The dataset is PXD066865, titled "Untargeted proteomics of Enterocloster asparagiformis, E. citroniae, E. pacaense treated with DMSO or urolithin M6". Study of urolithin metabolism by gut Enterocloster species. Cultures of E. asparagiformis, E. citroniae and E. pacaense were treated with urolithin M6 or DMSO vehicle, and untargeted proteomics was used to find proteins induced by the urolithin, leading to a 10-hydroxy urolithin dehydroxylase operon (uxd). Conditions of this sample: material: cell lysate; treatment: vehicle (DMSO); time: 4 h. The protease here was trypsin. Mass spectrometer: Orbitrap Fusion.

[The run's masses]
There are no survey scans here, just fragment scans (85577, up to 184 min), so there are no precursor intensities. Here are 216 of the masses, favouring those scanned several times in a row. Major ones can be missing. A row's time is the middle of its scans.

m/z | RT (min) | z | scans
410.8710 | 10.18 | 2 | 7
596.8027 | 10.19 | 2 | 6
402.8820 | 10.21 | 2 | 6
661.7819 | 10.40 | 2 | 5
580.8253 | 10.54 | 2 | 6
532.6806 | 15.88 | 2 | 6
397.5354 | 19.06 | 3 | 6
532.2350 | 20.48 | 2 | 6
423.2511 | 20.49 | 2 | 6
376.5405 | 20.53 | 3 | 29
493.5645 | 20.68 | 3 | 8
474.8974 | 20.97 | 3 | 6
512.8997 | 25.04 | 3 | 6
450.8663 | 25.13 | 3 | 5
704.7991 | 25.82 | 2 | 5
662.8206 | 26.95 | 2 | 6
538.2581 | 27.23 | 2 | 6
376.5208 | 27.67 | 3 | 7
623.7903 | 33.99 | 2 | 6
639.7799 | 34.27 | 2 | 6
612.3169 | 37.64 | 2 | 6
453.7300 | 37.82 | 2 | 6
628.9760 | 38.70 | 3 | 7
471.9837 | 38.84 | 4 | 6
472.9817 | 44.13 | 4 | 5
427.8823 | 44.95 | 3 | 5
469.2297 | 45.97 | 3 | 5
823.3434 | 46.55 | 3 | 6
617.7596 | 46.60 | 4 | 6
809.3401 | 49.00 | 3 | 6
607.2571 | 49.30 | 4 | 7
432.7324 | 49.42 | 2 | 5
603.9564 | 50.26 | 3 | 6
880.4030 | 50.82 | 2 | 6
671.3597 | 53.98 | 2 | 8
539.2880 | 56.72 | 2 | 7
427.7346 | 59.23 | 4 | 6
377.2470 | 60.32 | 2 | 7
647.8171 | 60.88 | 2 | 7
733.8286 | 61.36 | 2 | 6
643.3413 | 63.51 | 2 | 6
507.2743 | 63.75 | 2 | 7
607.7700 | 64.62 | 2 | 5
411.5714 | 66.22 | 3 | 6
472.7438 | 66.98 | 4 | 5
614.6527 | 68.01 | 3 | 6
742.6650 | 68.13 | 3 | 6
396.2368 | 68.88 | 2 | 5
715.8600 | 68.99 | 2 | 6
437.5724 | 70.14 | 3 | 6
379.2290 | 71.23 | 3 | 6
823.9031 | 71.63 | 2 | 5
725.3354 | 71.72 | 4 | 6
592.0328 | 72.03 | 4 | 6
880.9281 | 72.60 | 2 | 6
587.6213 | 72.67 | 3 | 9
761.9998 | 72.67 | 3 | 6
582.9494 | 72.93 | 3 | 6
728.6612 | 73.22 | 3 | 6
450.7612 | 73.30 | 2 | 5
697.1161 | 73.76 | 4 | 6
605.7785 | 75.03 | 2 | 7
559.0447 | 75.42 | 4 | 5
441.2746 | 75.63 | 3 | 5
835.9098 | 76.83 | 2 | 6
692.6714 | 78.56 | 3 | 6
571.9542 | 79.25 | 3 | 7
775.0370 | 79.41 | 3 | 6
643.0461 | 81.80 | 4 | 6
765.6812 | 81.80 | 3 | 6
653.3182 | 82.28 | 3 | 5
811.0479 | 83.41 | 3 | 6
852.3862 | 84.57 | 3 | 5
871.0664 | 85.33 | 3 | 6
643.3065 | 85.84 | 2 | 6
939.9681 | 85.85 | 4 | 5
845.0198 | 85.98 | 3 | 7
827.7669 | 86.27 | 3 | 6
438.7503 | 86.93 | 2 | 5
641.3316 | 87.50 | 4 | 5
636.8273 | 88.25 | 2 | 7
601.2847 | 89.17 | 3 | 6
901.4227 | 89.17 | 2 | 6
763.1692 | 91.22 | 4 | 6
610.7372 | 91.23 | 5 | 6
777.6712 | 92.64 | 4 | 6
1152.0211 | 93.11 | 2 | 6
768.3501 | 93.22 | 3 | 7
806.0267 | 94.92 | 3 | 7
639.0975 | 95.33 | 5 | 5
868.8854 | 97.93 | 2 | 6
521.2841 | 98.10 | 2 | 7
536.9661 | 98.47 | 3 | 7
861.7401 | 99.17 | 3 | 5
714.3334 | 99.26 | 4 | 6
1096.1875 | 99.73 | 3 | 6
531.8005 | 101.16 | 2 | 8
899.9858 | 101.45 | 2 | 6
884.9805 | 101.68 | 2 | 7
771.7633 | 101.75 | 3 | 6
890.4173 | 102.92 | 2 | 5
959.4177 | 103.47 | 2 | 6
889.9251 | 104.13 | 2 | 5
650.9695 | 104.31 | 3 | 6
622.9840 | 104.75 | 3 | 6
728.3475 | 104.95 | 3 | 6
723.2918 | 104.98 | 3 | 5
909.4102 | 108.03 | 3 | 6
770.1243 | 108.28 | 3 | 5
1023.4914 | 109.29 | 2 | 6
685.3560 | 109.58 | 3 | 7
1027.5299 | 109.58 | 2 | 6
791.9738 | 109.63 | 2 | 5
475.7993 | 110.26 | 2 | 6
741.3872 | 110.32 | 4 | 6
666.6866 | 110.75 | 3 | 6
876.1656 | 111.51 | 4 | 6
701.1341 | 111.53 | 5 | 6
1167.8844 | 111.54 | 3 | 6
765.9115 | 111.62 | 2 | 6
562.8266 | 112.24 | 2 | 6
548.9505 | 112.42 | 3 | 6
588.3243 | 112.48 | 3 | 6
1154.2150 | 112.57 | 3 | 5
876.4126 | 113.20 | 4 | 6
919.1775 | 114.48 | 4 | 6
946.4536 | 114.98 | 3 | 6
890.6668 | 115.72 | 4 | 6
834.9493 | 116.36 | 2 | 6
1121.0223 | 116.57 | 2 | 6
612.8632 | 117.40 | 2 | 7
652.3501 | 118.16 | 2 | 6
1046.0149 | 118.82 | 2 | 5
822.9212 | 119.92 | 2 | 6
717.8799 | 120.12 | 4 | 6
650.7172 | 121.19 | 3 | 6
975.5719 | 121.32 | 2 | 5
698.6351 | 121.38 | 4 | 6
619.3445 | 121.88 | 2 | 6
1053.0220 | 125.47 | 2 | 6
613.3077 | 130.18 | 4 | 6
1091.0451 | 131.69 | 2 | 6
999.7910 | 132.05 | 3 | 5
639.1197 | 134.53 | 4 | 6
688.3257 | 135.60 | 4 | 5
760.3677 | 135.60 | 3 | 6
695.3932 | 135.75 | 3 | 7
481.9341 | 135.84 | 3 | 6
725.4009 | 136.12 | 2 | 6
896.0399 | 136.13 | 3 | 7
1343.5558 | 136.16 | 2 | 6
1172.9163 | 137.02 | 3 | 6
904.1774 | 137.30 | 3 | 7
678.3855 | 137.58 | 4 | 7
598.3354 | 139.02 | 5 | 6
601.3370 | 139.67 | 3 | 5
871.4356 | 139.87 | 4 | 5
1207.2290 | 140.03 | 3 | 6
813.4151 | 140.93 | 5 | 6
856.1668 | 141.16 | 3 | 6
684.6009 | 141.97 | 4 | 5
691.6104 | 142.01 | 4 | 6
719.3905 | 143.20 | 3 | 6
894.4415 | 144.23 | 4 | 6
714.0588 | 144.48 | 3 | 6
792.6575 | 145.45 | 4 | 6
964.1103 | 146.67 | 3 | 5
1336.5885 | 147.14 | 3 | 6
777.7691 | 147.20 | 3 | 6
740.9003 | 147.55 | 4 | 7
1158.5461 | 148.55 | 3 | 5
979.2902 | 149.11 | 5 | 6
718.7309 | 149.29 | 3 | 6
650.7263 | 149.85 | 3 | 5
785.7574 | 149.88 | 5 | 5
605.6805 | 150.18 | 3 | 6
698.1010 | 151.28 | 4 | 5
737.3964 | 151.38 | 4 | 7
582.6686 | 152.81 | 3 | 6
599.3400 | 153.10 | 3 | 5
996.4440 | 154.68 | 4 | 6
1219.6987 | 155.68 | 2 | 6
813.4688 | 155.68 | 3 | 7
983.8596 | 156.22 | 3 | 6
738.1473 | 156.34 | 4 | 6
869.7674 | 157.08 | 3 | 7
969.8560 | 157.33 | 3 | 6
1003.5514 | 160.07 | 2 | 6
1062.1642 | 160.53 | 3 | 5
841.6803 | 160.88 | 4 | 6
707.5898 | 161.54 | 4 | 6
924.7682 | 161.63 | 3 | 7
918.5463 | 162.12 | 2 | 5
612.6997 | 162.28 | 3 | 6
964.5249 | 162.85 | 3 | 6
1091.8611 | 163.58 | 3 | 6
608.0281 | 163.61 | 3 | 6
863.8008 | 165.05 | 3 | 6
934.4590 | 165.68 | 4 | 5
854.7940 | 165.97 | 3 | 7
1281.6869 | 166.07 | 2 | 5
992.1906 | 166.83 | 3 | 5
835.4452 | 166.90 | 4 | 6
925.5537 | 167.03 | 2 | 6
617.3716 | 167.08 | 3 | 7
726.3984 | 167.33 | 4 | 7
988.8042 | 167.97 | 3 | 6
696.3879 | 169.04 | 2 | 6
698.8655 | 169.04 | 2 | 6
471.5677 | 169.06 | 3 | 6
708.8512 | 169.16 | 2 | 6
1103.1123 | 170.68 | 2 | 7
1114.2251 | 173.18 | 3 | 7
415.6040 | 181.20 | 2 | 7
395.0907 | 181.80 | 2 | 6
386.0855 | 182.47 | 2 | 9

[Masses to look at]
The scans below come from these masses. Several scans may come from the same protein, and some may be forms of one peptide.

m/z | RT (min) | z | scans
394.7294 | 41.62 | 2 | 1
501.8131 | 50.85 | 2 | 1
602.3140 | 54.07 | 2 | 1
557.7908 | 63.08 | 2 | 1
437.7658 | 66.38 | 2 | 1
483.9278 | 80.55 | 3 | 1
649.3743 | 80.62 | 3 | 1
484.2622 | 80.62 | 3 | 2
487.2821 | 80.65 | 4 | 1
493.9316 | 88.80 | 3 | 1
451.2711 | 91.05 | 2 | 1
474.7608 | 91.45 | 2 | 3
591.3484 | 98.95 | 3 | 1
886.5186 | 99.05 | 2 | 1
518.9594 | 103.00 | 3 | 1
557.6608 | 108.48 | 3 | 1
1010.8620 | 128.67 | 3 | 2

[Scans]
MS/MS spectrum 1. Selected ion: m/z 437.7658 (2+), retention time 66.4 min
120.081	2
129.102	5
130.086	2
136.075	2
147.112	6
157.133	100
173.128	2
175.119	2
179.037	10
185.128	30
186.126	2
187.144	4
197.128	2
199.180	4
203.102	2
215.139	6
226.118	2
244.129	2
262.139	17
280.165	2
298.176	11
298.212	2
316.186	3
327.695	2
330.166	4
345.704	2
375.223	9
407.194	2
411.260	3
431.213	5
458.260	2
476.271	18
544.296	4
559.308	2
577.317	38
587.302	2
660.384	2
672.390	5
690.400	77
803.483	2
Proposed peptide: AIITTLDK
ID confidence: confident, 99%
Source protein: Carbamate kinase (arcC, A0ABV1DAN6, Enterocloster hominis)
Peak identities: y_1-H2O = 129.102, y_1-NH3 = 130.086, y_1 = 147.112, a_2 = 157.133, b_2 = 185.128, IT-CO internal = 187.144, IT-H2O internal = 197.128, TT internal = 203.102, IT internal = 215.139, y_2-H2O = 244.129, y_2 = 262.139, ITT-H2O internal = 298.176, b_3 = 298.212, ITT internal = 316.186, TLD internal = 330.166, y_6++ = 345.704, y_3 = 375.223, TTLD internal = 431.213, y_4-H2O = 458.260, y_4 = 476.271, y_5-H2O = 559.308, y_5 = 577.317, y_6-H2O = 672.390, y_6 = 690.400, y_7 = 803.483

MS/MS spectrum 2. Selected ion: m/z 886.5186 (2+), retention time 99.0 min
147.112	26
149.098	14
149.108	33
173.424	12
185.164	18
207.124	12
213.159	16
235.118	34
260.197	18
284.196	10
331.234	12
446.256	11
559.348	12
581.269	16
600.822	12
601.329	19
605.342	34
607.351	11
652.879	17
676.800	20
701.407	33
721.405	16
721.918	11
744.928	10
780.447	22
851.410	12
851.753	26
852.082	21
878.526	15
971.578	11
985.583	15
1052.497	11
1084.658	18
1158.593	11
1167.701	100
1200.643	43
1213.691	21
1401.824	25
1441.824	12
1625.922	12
Proposed peptide: IVASPHPVAIVEIDAIK
ID confidence: confident, 99%
Source protein: Carbamate kinase (arcC, A0ABV1DAN6, Enterocloster hominis)
Peak identities: y_1 = 147.112, a_2 = 185.164, PH-CO internal = 207.124, b_2 = 213.159, PH internal = 235.118, y_2 = 260.197, b_3 = 284.196, y_3 = 331.234, y_4 = 446.256, y_5 = 559.348, b_6 = 605.342, b_12++ = 607.351, y_12++ = 652.879, y_13++ = 701.407, b_14++ = 721.405, y_14++ = 744.928, y_15++ = 780.447, y_9 = 971.578, b_10 = 985.583, b_11 = 1084.658, y_11 = 1167.701, b_12 = 1213.691, y_13 = 1401.824, b_14 = 1441.824, b_16 = 1625.922

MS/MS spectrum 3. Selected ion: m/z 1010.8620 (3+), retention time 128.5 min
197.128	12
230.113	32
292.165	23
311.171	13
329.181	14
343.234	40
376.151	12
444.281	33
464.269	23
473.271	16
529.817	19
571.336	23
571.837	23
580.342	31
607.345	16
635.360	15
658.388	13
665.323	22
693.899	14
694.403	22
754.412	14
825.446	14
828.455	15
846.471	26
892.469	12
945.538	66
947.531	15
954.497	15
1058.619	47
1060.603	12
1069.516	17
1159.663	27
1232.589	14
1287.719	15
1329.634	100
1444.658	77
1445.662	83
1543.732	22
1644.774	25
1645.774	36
Proposed peptide: GIYKPVSTVLTQVTVDPYDEAFYTPVK
ID confidence: confident, 99%
Source protein: Carbamate kinase (arcC, A0ABV1DAN6, Enterocloster hominis)
Peak identities: PV internal = 197.128, TQ internal = 230.113, YK internal = 292.165, TQV-H2O internal = 311.171, TQV internal = 329.181, y_3 = 343.234, DPY internal = 376.151, y_4 = 444.281, b_9-H2O++ = 464.269, b_9++ = 473.271, b_10++ = 529.817, b_11-H2O++ = 571.336, b_11-H2O++ iso1 = 571.837, b_11++ = 580.342, y_5 = 607.345, b_12-H2O++ = 635.360, b_6 = 658.388, y_11++ = 665.323, b_13++ = 693.899, b_13++ iso1 = 694.403, y_6 = 754.412, y_7 = 825.446, b_8-H2O = 828.455, b_8 = 846.471, b_9 = 945.538, y_8 = 954.497, b_10 = 1058.619, y_9 = 1069.516, b_11 = 1159.663, y_10 = 1232.589, b_12 = 1287.719, y_11 = 1329.634, y_12 = 1444.658, y_12 iso1 = 1445.662, y_13 = 1543.732, y_14 = 1644.774, y_14 iso1 = 1645.774

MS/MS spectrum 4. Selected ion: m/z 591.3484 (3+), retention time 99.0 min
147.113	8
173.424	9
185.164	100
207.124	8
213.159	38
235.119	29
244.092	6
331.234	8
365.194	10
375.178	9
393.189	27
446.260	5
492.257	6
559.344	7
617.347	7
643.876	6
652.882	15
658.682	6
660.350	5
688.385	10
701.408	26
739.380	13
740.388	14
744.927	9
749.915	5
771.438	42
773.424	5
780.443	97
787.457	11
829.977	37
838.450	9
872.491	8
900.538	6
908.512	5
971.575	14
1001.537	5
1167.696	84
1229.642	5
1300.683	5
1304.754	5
Same neutral mass as scan 2, in a different charge state and at about the same time. Recurring here: that scan's y_4, y_5, y_9, y_11, y_12++, y_13++, y_14++ and y_15++.
Proposed peptide: IVASPHPVAIVEIDAIK
ID confidence: confident, 99%
Source protein: Carbamate kinase (arcC, A0ABV1DAN6, Enterocloster hominis)
Peak identities: y_1 = 147.113, a_2 = 185.164, PH-CO internal = 207.124, b_2 = 213.159, PH internal = 235.119, y_3 = 331.234, ASPH internal = 393.189, y_4 = 446.260, y_5 = 559.344, y_12-H2O++ = 643.876, y_12++ = 652.882, y_6 = 688.385, y_13++ = 701.408, y_14++ = 744.927, y_15-H2O++ = 771.438, y_15++ = 780.443, y_7 = 787.457, y_16++ = 829.977, b_9 = 872.491, y_8 = 900.538, y_9 = 971.575, y_11 = 1167.696, y_12 = 1304.754

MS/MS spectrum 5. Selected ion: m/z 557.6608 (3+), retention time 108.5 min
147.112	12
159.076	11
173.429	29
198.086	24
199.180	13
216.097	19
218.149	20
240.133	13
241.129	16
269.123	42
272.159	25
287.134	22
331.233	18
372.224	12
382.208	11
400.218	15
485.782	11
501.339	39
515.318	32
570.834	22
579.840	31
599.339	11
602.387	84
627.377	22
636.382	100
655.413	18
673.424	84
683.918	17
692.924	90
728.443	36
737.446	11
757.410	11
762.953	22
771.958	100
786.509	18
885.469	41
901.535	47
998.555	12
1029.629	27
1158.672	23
Proposed peptide: GASAIIEKDLATGLLAK
ID confidence: confident, 99%
Source protein: Carbamate kinase (arcC, A0ABV1DAN6, Enterocloster hominis)
Peak identities: y_1 = 147.112, AS internal = 159.076, b_3-H2O = 198.086, b_3 = 216.097, y_2 = 218.149, b_4-H2O = 269.123, SAI internal = 272.159, b_4 = 287.134, y_3 = 331.233, a_5 = 372.224, b_5-H2O = 382.208, b_5 = 400.218, y_5 = 501.339, y_10++ = 515.318, y_11-H2O++ = 570.834, y_11++ = 579.840, y_6 = 602.387, y_12-H2O++ = 627.377, y_12++ = 636.382, y_7-H2O = 655.413, y_7 = 673.424, y_13-H2O++ = 683.918, y_13++ = 692.924, y_14++ = 728.443, y_15-H2O++ = 762.953, y_15++ = 771.958, y_8 = 786.509, b_9 = 885.469, y_9 = 901.535, b_10 = 998.555, y_10 = 1029.629, y_11 = 1158.672

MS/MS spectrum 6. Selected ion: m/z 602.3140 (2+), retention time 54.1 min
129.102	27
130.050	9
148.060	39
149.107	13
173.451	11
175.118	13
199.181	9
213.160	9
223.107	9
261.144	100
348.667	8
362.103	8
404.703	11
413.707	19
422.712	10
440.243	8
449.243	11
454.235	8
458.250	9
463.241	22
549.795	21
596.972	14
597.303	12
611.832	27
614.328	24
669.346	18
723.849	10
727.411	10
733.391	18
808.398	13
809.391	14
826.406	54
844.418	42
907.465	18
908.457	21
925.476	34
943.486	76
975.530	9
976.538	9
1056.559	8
Proposed peptide: ESLKGNGGTVIE
ID confidence: probable, 90%
Source protein: Carbamate kinase (arcC, A0ABV1DAN6, Enterocloster hominis)
Peak identities: y_1-H2O = 130.050, y_1 = 148.060, VI internal = 213.160, y_2 = 261.144, b_9-H2O++ = 413.707, b_9++ = 422.712, b_10-H2O++ = 463.241, b_9-H2O = 826.406, b_9 = 844.418, b_10-H2O = 925.476, b_10 = 943.486, b_11 = 1056.559

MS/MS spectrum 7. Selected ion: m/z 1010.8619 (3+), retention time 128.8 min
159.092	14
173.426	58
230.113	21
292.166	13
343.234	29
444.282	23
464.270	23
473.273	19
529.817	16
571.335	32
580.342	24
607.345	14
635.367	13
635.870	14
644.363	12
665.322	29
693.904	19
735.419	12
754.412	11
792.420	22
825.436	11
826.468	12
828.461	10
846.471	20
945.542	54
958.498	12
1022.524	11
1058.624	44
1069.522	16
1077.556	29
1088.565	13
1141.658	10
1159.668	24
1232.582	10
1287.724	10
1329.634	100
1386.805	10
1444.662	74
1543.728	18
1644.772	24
The same precursor as scan 3 and at about the same time. Shared peaks include that scan's y_6, y_9, y_10, y_11, y_11++, y_12, y_13 and y_14.
Proposed peptide: GIYKPVSTVLTQVTVDPYDEAFYTPVK
ID confidence: confident, 99%
Source protein: Carbamate kinase (arcC, A0ABV1DAN6, Enterocloster hominis)
Peak identities: TQ internal = 230.113, YK internal = 292.166, y_3 = 343.234, y_4 = 444.282, b_9-H2O++ = 464.270, b_9++ = 473.273, b_10++ = 529.817, b_11-H2O++ = 571.335, b_11++ = 580.342, y_5 = 607.345, b_12-H2O++ = 635.367, b_12-H2O++ iso1 = 635.870, b_12++ = 644.363, y_11++ = 665.322, b_13++ = 693.904, b_14-H2O++ = 735.419, y_6 = 754.412, b_8-H2O = 828.461, b_8 = 846.471, b_9 = 945.542, b_10 = 1058.624, y_9 = 1069.522, b_11-H2O = 1141.658, b_11 = 1159.668, y_10 = 1232.582, b_12 = 1287.724, y_11 = 1329.634, b_13 = 1386.805, y_12 = 1444.662, y_13 = 1543.728, y_14 = 1644.772

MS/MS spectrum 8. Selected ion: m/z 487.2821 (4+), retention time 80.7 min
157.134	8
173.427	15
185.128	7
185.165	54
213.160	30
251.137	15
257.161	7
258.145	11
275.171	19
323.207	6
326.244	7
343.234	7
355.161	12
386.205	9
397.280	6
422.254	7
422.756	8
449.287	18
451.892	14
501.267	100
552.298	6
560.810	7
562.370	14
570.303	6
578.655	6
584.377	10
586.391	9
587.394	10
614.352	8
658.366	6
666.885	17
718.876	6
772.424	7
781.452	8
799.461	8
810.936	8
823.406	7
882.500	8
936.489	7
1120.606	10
Proposed peptide: IVLAIGHKDLGTNLPEQK
ID confidence: probable, 90%
Source protein: Carbamate kinase (arcC, A0ABV1DAN6, Enterocloster hominis)
Peak identities: LA-CO internal = 157.134, LA internal = 185.128, a_2 = 185.165, b_2 = 213.160, y_4++ = 251.137, y_2-H2O = 257.161, y_2-NH3 = 258.145, y_2 = 275.171, b_3 = 326.244, PEQ internal = 355.161, y_3-H2O = 386.205, b_4 = 397.280, y_4 = 501.267, y_16+++ = 578.655, y_5 = 614.352, b_13-NH3++ = 658.366, b_13++ = 666.885, y_13++ = 718.876, y_15++ = 810.936
Likely co-fragmented peptide: HVVLITGGTGLAPVK (3+), giving y_3 = 343.234, b_4 = 449.287, b_5 = 562.370, y_6 = 584.377

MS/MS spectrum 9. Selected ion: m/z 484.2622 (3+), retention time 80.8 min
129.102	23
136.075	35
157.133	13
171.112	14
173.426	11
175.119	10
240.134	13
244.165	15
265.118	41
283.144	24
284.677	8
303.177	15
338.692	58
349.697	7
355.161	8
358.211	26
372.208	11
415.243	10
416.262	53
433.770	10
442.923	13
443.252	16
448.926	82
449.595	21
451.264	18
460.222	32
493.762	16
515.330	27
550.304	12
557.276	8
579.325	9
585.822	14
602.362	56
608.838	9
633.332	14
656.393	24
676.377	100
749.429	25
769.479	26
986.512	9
Proposed peptide: IAASVDFLESGKGR as its M+1 isotope
ID confidence: possible, 45%
Source protein: a variant or close relative of Carbamate kinase (arcC, A0ABV1DAN6, Enterocloster hominis), if the peptide is right
Peak identities: a_2 = 157.133, y_1 = 175.119, y_6 = 633.332

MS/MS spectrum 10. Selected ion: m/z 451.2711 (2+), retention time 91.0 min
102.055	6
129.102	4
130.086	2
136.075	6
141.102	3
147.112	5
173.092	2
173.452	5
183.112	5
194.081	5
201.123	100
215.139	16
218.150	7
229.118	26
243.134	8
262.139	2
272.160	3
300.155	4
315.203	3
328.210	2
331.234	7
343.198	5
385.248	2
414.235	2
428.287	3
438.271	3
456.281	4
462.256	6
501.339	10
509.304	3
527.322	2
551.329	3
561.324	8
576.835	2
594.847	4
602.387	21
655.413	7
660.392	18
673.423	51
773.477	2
Relative to scan 5, the neutral mass is about 769.43 Da lighter. Recurring here: scan 5's y_1, y_2, y_3, y_5, y_6 and y_7. Moved by the same mass: that scan's b_10 to 229.118 (b_2 here).
Proposed peptide: DLATGLLAK
ID confidence: confident, 99%
Source protein: Carbamate kinase (arcC, A0ABV1DAN6, Enterocloster hominis)
Peak identities: y_1-H2O = 129.102, y_1-NH3 = 130.086, y_1 = 147.112, AT internal = 173.092, a_2 = 201.123, y_2 = 218.150, b_2 = 229.118, a_3 = 272.160, b_3 = 300.155, y_7-H2O++ = 328.210, y_3 = 331.234, LATG internal = 343.198, y_8-NH3++ = 385.248, y_5 = 501.339, y_6 = 602.387, y_7-H2O = 655.413, y_7 = 673.423

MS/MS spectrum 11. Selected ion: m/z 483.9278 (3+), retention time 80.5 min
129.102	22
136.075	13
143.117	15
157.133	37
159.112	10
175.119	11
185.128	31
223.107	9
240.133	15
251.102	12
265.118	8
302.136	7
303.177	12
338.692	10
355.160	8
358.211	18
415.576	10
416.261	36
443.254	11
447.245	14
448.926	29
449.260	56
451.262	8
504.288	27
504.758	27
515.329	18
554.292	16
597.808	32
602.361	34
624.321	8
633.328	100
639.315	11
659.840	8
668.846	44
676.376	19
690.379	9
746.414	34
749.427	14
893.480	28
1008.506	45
Proposed peptide: IAASVDFLESGKGR
ID confidence: confident, 99%
Source protein: a variant or close relative of Carbamate kinase (arcC, A0ABV1DAN6, Enterocloster hominis)
Peak identities: a_2 = 157.133, y_1 = 175.119, b_2 = 185.128, SVD internal = 302.136, y_8++ = 447.245, y_5 = 504.288, y_9++ = 504.758, y_10++ = 554.292, y_11++ = 597.808, y_12-H2O++ = 624.321, y_6 = 633.328, y_13-H2O++ = 659.840, y_13++ = 668.846, y_7 = 746.414, y_8 = 893.480, y_9 = 1008.506

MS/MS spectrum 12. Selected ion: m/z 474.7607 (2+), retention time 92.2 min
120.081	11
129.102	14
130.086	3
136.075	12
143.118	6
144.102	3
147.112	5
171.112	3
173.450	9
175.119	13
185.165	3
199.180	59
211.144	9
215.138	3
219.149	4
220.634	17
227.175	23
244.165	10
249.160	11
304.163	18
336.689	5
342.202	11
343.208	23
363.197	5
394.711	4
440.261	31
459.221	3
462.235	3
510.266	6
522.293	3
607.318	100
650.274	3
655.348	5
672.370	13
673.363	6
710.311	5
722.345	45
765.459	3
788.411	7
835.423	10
Proposed peptide: ILDPFTSR
ID confidence: confident, 99%
Source protein: Coproporphyrinogen dehydrogenase HemZ (hemZ, A0AA41FGE7, Enterocloster citroniae)
Peak identities: Imm-F = 120.081, y_1 = 175.119, a_2 = 199.180, b_2 = 227.175, y_5++ = 304.163, b_3 = 342.202, y_3 = 363.197, y_4 = 510.266, y_5 = 607.318, y_6 = 722.345, y_7 = 835.423

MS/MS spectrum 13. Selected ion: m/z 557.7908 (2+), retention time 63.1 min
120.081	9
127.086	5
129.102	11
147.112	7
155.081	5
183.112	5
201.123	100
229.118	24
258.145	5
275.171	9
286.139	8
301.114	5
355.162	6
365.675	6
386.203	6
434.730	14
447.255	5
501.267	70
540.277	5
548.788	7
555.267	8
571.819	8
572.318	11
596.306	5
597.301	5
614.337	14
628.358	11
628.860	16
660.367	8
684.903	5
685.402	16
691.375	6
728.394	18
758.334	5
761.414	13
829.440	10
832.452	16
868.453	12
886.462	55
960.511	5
Proposed peptide: DLGTNLPEQK
ID confidence: confident, 99%
Source protein: Carbamate kinase (arcC, A0ABV1DAN6, Enterocloster hominis)
Peak identities: y_1-H2O = 129.102, y_1 = 147.112, a_2 = 201.123, b_2 = 229.118, a_3 = 258.145, y_2 = 275.171, b_3 = 286.139, PEQ internal = 355.162, y_3-H2O = 386.203, y_8-H2O++ = 434.730, y_4 = 501.267, precursor-H2O++ = 548.788, b_6-H2O = 596.306, y_6 = 728.394, y_7 = 829.440, y_8-H2O = 868.453, y_8 = 886.462

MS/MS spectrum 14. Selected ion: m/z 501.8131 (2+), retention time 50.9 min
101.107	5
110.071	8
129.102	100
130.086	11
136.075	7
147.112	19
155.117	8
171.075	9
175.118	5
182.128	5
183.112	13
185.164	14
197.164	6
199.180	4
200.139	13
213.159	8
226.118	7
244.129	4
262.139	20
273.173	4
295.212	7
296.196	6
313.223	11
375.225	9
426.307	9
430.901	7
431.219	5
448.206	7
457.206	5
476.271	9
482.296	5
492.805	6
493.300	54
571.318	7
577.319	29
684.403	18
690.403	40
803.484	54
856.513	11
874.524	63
Against scan 1, the neutral mass is about 128.09 Da heavier. Shared peaks include that scan's y_1, y_2, y_3, y_4, y_5, y_6 and y_7. Moved by the same mass: that scan's b_2 to 313.223 (b_3 here), b_3 to 426.307 (b_4 here).
Proposed peptide: KAIITTLDK
ID confidence: confident, 99%
Source protein: Carbamate kinase (arcC, A0ABV1DAN6, Enterocloster hominis)
Peak identities: a_1 = 101.107, y_1-H2O = 129.102, y_1-NH3 = 130.086, y_1 = 147.112, b_2-H2O = 182.128, b_2-NH3 = 183.112, b_2 = 200.139, y_2-H2O = 244.129, y_2 = 262.139, b_3-H2O = 295.212, b_3-NH3 = 296.196, b_3 = 313.223, y_3 = 375.225, b_4 = 426.307, y_4 = 476.271, precursor-H2O++ = 492.805, precursor-NH3++ = 493.300, y_5 = 577.319, y_6 = 690.403, y_7 = 803.484, b_8 = 856.513, y_8 = 874.524

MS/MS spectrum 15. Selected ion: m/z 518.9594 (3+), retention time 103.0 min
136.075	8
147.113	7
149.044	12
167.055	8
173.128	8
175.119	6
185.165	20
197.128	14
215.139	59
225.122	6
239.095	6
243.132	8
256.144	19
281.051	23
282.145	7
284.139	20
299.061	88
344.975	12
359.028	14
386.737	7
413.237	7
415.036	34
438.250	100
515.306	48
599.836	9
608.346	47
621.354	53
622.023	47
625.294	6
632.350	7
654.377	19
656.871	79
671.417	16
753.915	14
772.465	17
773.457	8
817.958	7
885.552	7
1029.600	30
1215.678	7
Proposed peptide: ELPWGSLTGIRPTK
ID confidence: confident, 99%
Source protein: Coproporphyrinogen dehydrogenase HemZ (hemZ, A0AA41FGE7, Enterocloster citroniae)
Peak identities: y_1 = 147.113, a_2 = 215.139, b_2-H2O = 225.122, b_2 = 243.132, y_7++ = 386.737, y_12+++ = 438.250, y_10++ = 515.306, y_11-NH3++ = 599.836, y_11++ = 608.346, y_12++ = 656.871, y_6 = 671.417, y_7 = 772.465, y_8 = 885.552, y_10 = 1029.600, y_11 = 1215.678

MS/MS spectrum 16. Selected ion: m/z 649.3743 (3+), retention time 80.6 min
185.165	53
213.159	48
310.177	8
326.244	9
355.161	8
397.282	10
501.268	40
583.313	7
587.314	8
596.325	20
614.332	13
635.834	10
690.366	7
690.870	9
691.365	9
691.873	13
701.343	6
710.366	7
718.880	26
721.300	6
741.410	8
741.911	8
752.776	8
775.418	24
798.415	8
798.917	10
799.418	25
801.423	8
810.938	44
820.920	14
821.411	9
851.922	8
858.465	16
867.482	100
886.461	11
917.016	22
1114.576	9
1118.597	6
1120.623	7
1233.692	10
The same neutral mass as scan 8, in a different charge state and at about the same time. The peaks in common include scan 8's b_2, b_3, b_4, y_4, y_13++ and y_15++.
Proposed peptide: IVLAIGHKDLGTNLPEQK
ID confidence: confident, 99%
Source protein: Carbamate kinase (arcC, A0ABV1DAN6, Enterocloster hominis)
Peak identities: a_2 = 185.165, b_2 = 213.159, b_3 = 326.244, PEQ internal = 355.161, b_4 = 397.282, y_4 = 501.268, y_12++ = 690.366, y_12++ iso1 = 690.870, y_13-NH3++ = 710.366, y_13++ = 718.880, y_14++ = 775.418, y_15++ = 810.938, y_16++ = 867.482, y_8 = 886.461, y_17++ = 917.016, y_10 = 1114.576

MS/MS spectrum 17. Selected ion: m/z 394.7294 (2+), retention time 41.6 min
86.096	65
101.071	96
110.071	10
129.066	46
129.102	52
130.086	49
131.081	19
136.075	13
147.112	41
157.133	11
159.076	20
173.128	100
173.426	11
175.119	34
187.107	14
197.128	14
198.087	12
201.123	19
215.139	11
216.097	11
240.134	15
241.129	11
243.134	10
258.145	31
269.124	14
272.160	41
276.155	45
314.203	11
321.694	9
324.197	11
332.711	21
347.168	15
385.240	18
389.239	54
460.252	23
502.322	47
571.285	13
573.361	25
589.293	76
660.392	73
Relative to scan 5, the neutral mass is about 882.52 Da lighter. Recurring here: that scan's b_3 and y_1. Moved by the same mass: that scan's y_11 to 276.155 (y_2 here).
Proposed peptide: GASAIIEK
ID confidence: confident, 99%
Source protein: Carbamate kinase (arcC, A0ABV1DAN6, Enterocloster hominis)
Peak identities: Imm-L/I = 86.096, a_2 = 101.071, b_2 = 129.066, y_1-H2O = 129.102, y_1-NH3 = 130.086, AS-CO internal = 131.081, y_1 = 147.112, AS internal = 159.076, b_3-H2O = 198.087, IE-CO internal = 215.139, b_3 = 216.097, IE internal = 243.134, y_2-H2O = 258.145, b_4-H2O = 269.124, SAI internal = 272.160, y_2 = 276.155, y_6-H2O++ = 321.694, y_3 = 389.239, y_4 = 502.322, y_5 = 573.361, y_6 = 660.392

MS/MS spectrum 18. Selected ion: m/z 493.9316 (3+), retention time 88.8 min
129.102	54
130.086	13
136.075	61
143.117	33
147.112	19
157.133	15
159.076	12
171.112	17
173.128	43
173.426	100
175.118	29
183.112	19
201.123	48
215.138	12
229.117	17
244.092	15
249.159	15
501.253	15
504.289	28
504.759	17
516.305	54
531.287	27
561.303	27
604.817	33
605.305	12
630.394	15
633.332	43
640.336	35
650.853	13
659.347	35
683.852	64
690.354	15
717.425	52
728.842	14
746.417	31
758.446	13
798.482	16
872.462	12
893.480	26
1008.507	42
Proposed peptide: ISASIDFLESGKGR
ID confidence: confident, 99%
Source protein: Carbamate kinase (arcC, A0ABV1DAN6, Enterocloster hominis)
Peak identities: SA internal = 159.076, a_2 = 173.128, y_1 = 175.118, b_2-H2O = 183.112, b_2 = 201.123, ID internal = 229.117, y_5 = 504.289, y_9++ = 504.759, y_10++ = 561.303, y_11++ = 604.817, y_6 = 633.332, y_12++ = 640.336, y_13++ = 683.852, y_7 = 746.417, y_8 = 893.480, y_9 = 1008.507

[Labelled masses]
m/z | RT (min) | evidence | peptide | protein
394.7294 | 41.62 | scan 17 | GASAIIEK | arcC
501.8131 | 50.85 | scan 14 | KAIITTLDK | arcC
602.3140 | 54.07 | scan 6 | ESLKGNGGTVIE | arcC
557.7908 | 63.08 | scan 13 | DLGTNLPEQK | arcC
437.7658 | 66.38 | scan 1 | AIITTLDK | arcC
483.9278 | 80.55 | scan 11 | IAASVDFLESGKGR | a variant or close relative of arcC
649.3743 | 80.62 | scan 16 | IVLAIGHKDLGTNLPEQK | arcC
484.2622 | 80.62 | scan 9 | IAASVDFLESGKGR as its M+1 isotope (only a guess) | a variant or close relative of arcC, if the peptide is right
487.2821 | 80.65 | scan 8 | IVLAIGHKDLGTNLPEQK | arcC
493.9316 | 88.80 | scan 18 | ISASIDFLESGKGR | arcC
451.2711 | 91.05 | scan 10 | DLATGLLAK | arcC
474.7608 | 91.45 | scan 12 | ILDPFTSR | hemZ
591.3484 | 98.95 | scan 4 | IVASPHPVAIVEIDAIK | arcC
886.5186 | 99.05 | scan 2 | IVASPHPVAIVEIDAIK | arcC
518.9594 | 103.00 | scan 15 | ELPWGSLTGIRPTK | hemZ
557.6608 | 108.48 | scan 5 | GASAIIEKDLATGLLAK | arcC
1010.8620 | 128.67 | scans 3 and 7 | GIYKPVSTVLTQVTVDPYDEAFYTPVK | arcC

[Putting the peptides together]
- Scans 1, 2, 3, 4, 5, 6, 7, 8, 10, 11, 13, 14, 16, 17 and 18: 12 peptides of Carbamate kinase (arcC, A0ABV1DAN6, Enterocloster hominis) or of its close relatives. Scan 9 may belong here too.
- Scans 12 and 15: 2 peptides of Coproporphyrinogen dehydrogenase HemZ (hemZ, A0AA41FGE7, Enterocloster citroniae). These scans cover residues 109-122 and 490-497 of its 497 residues.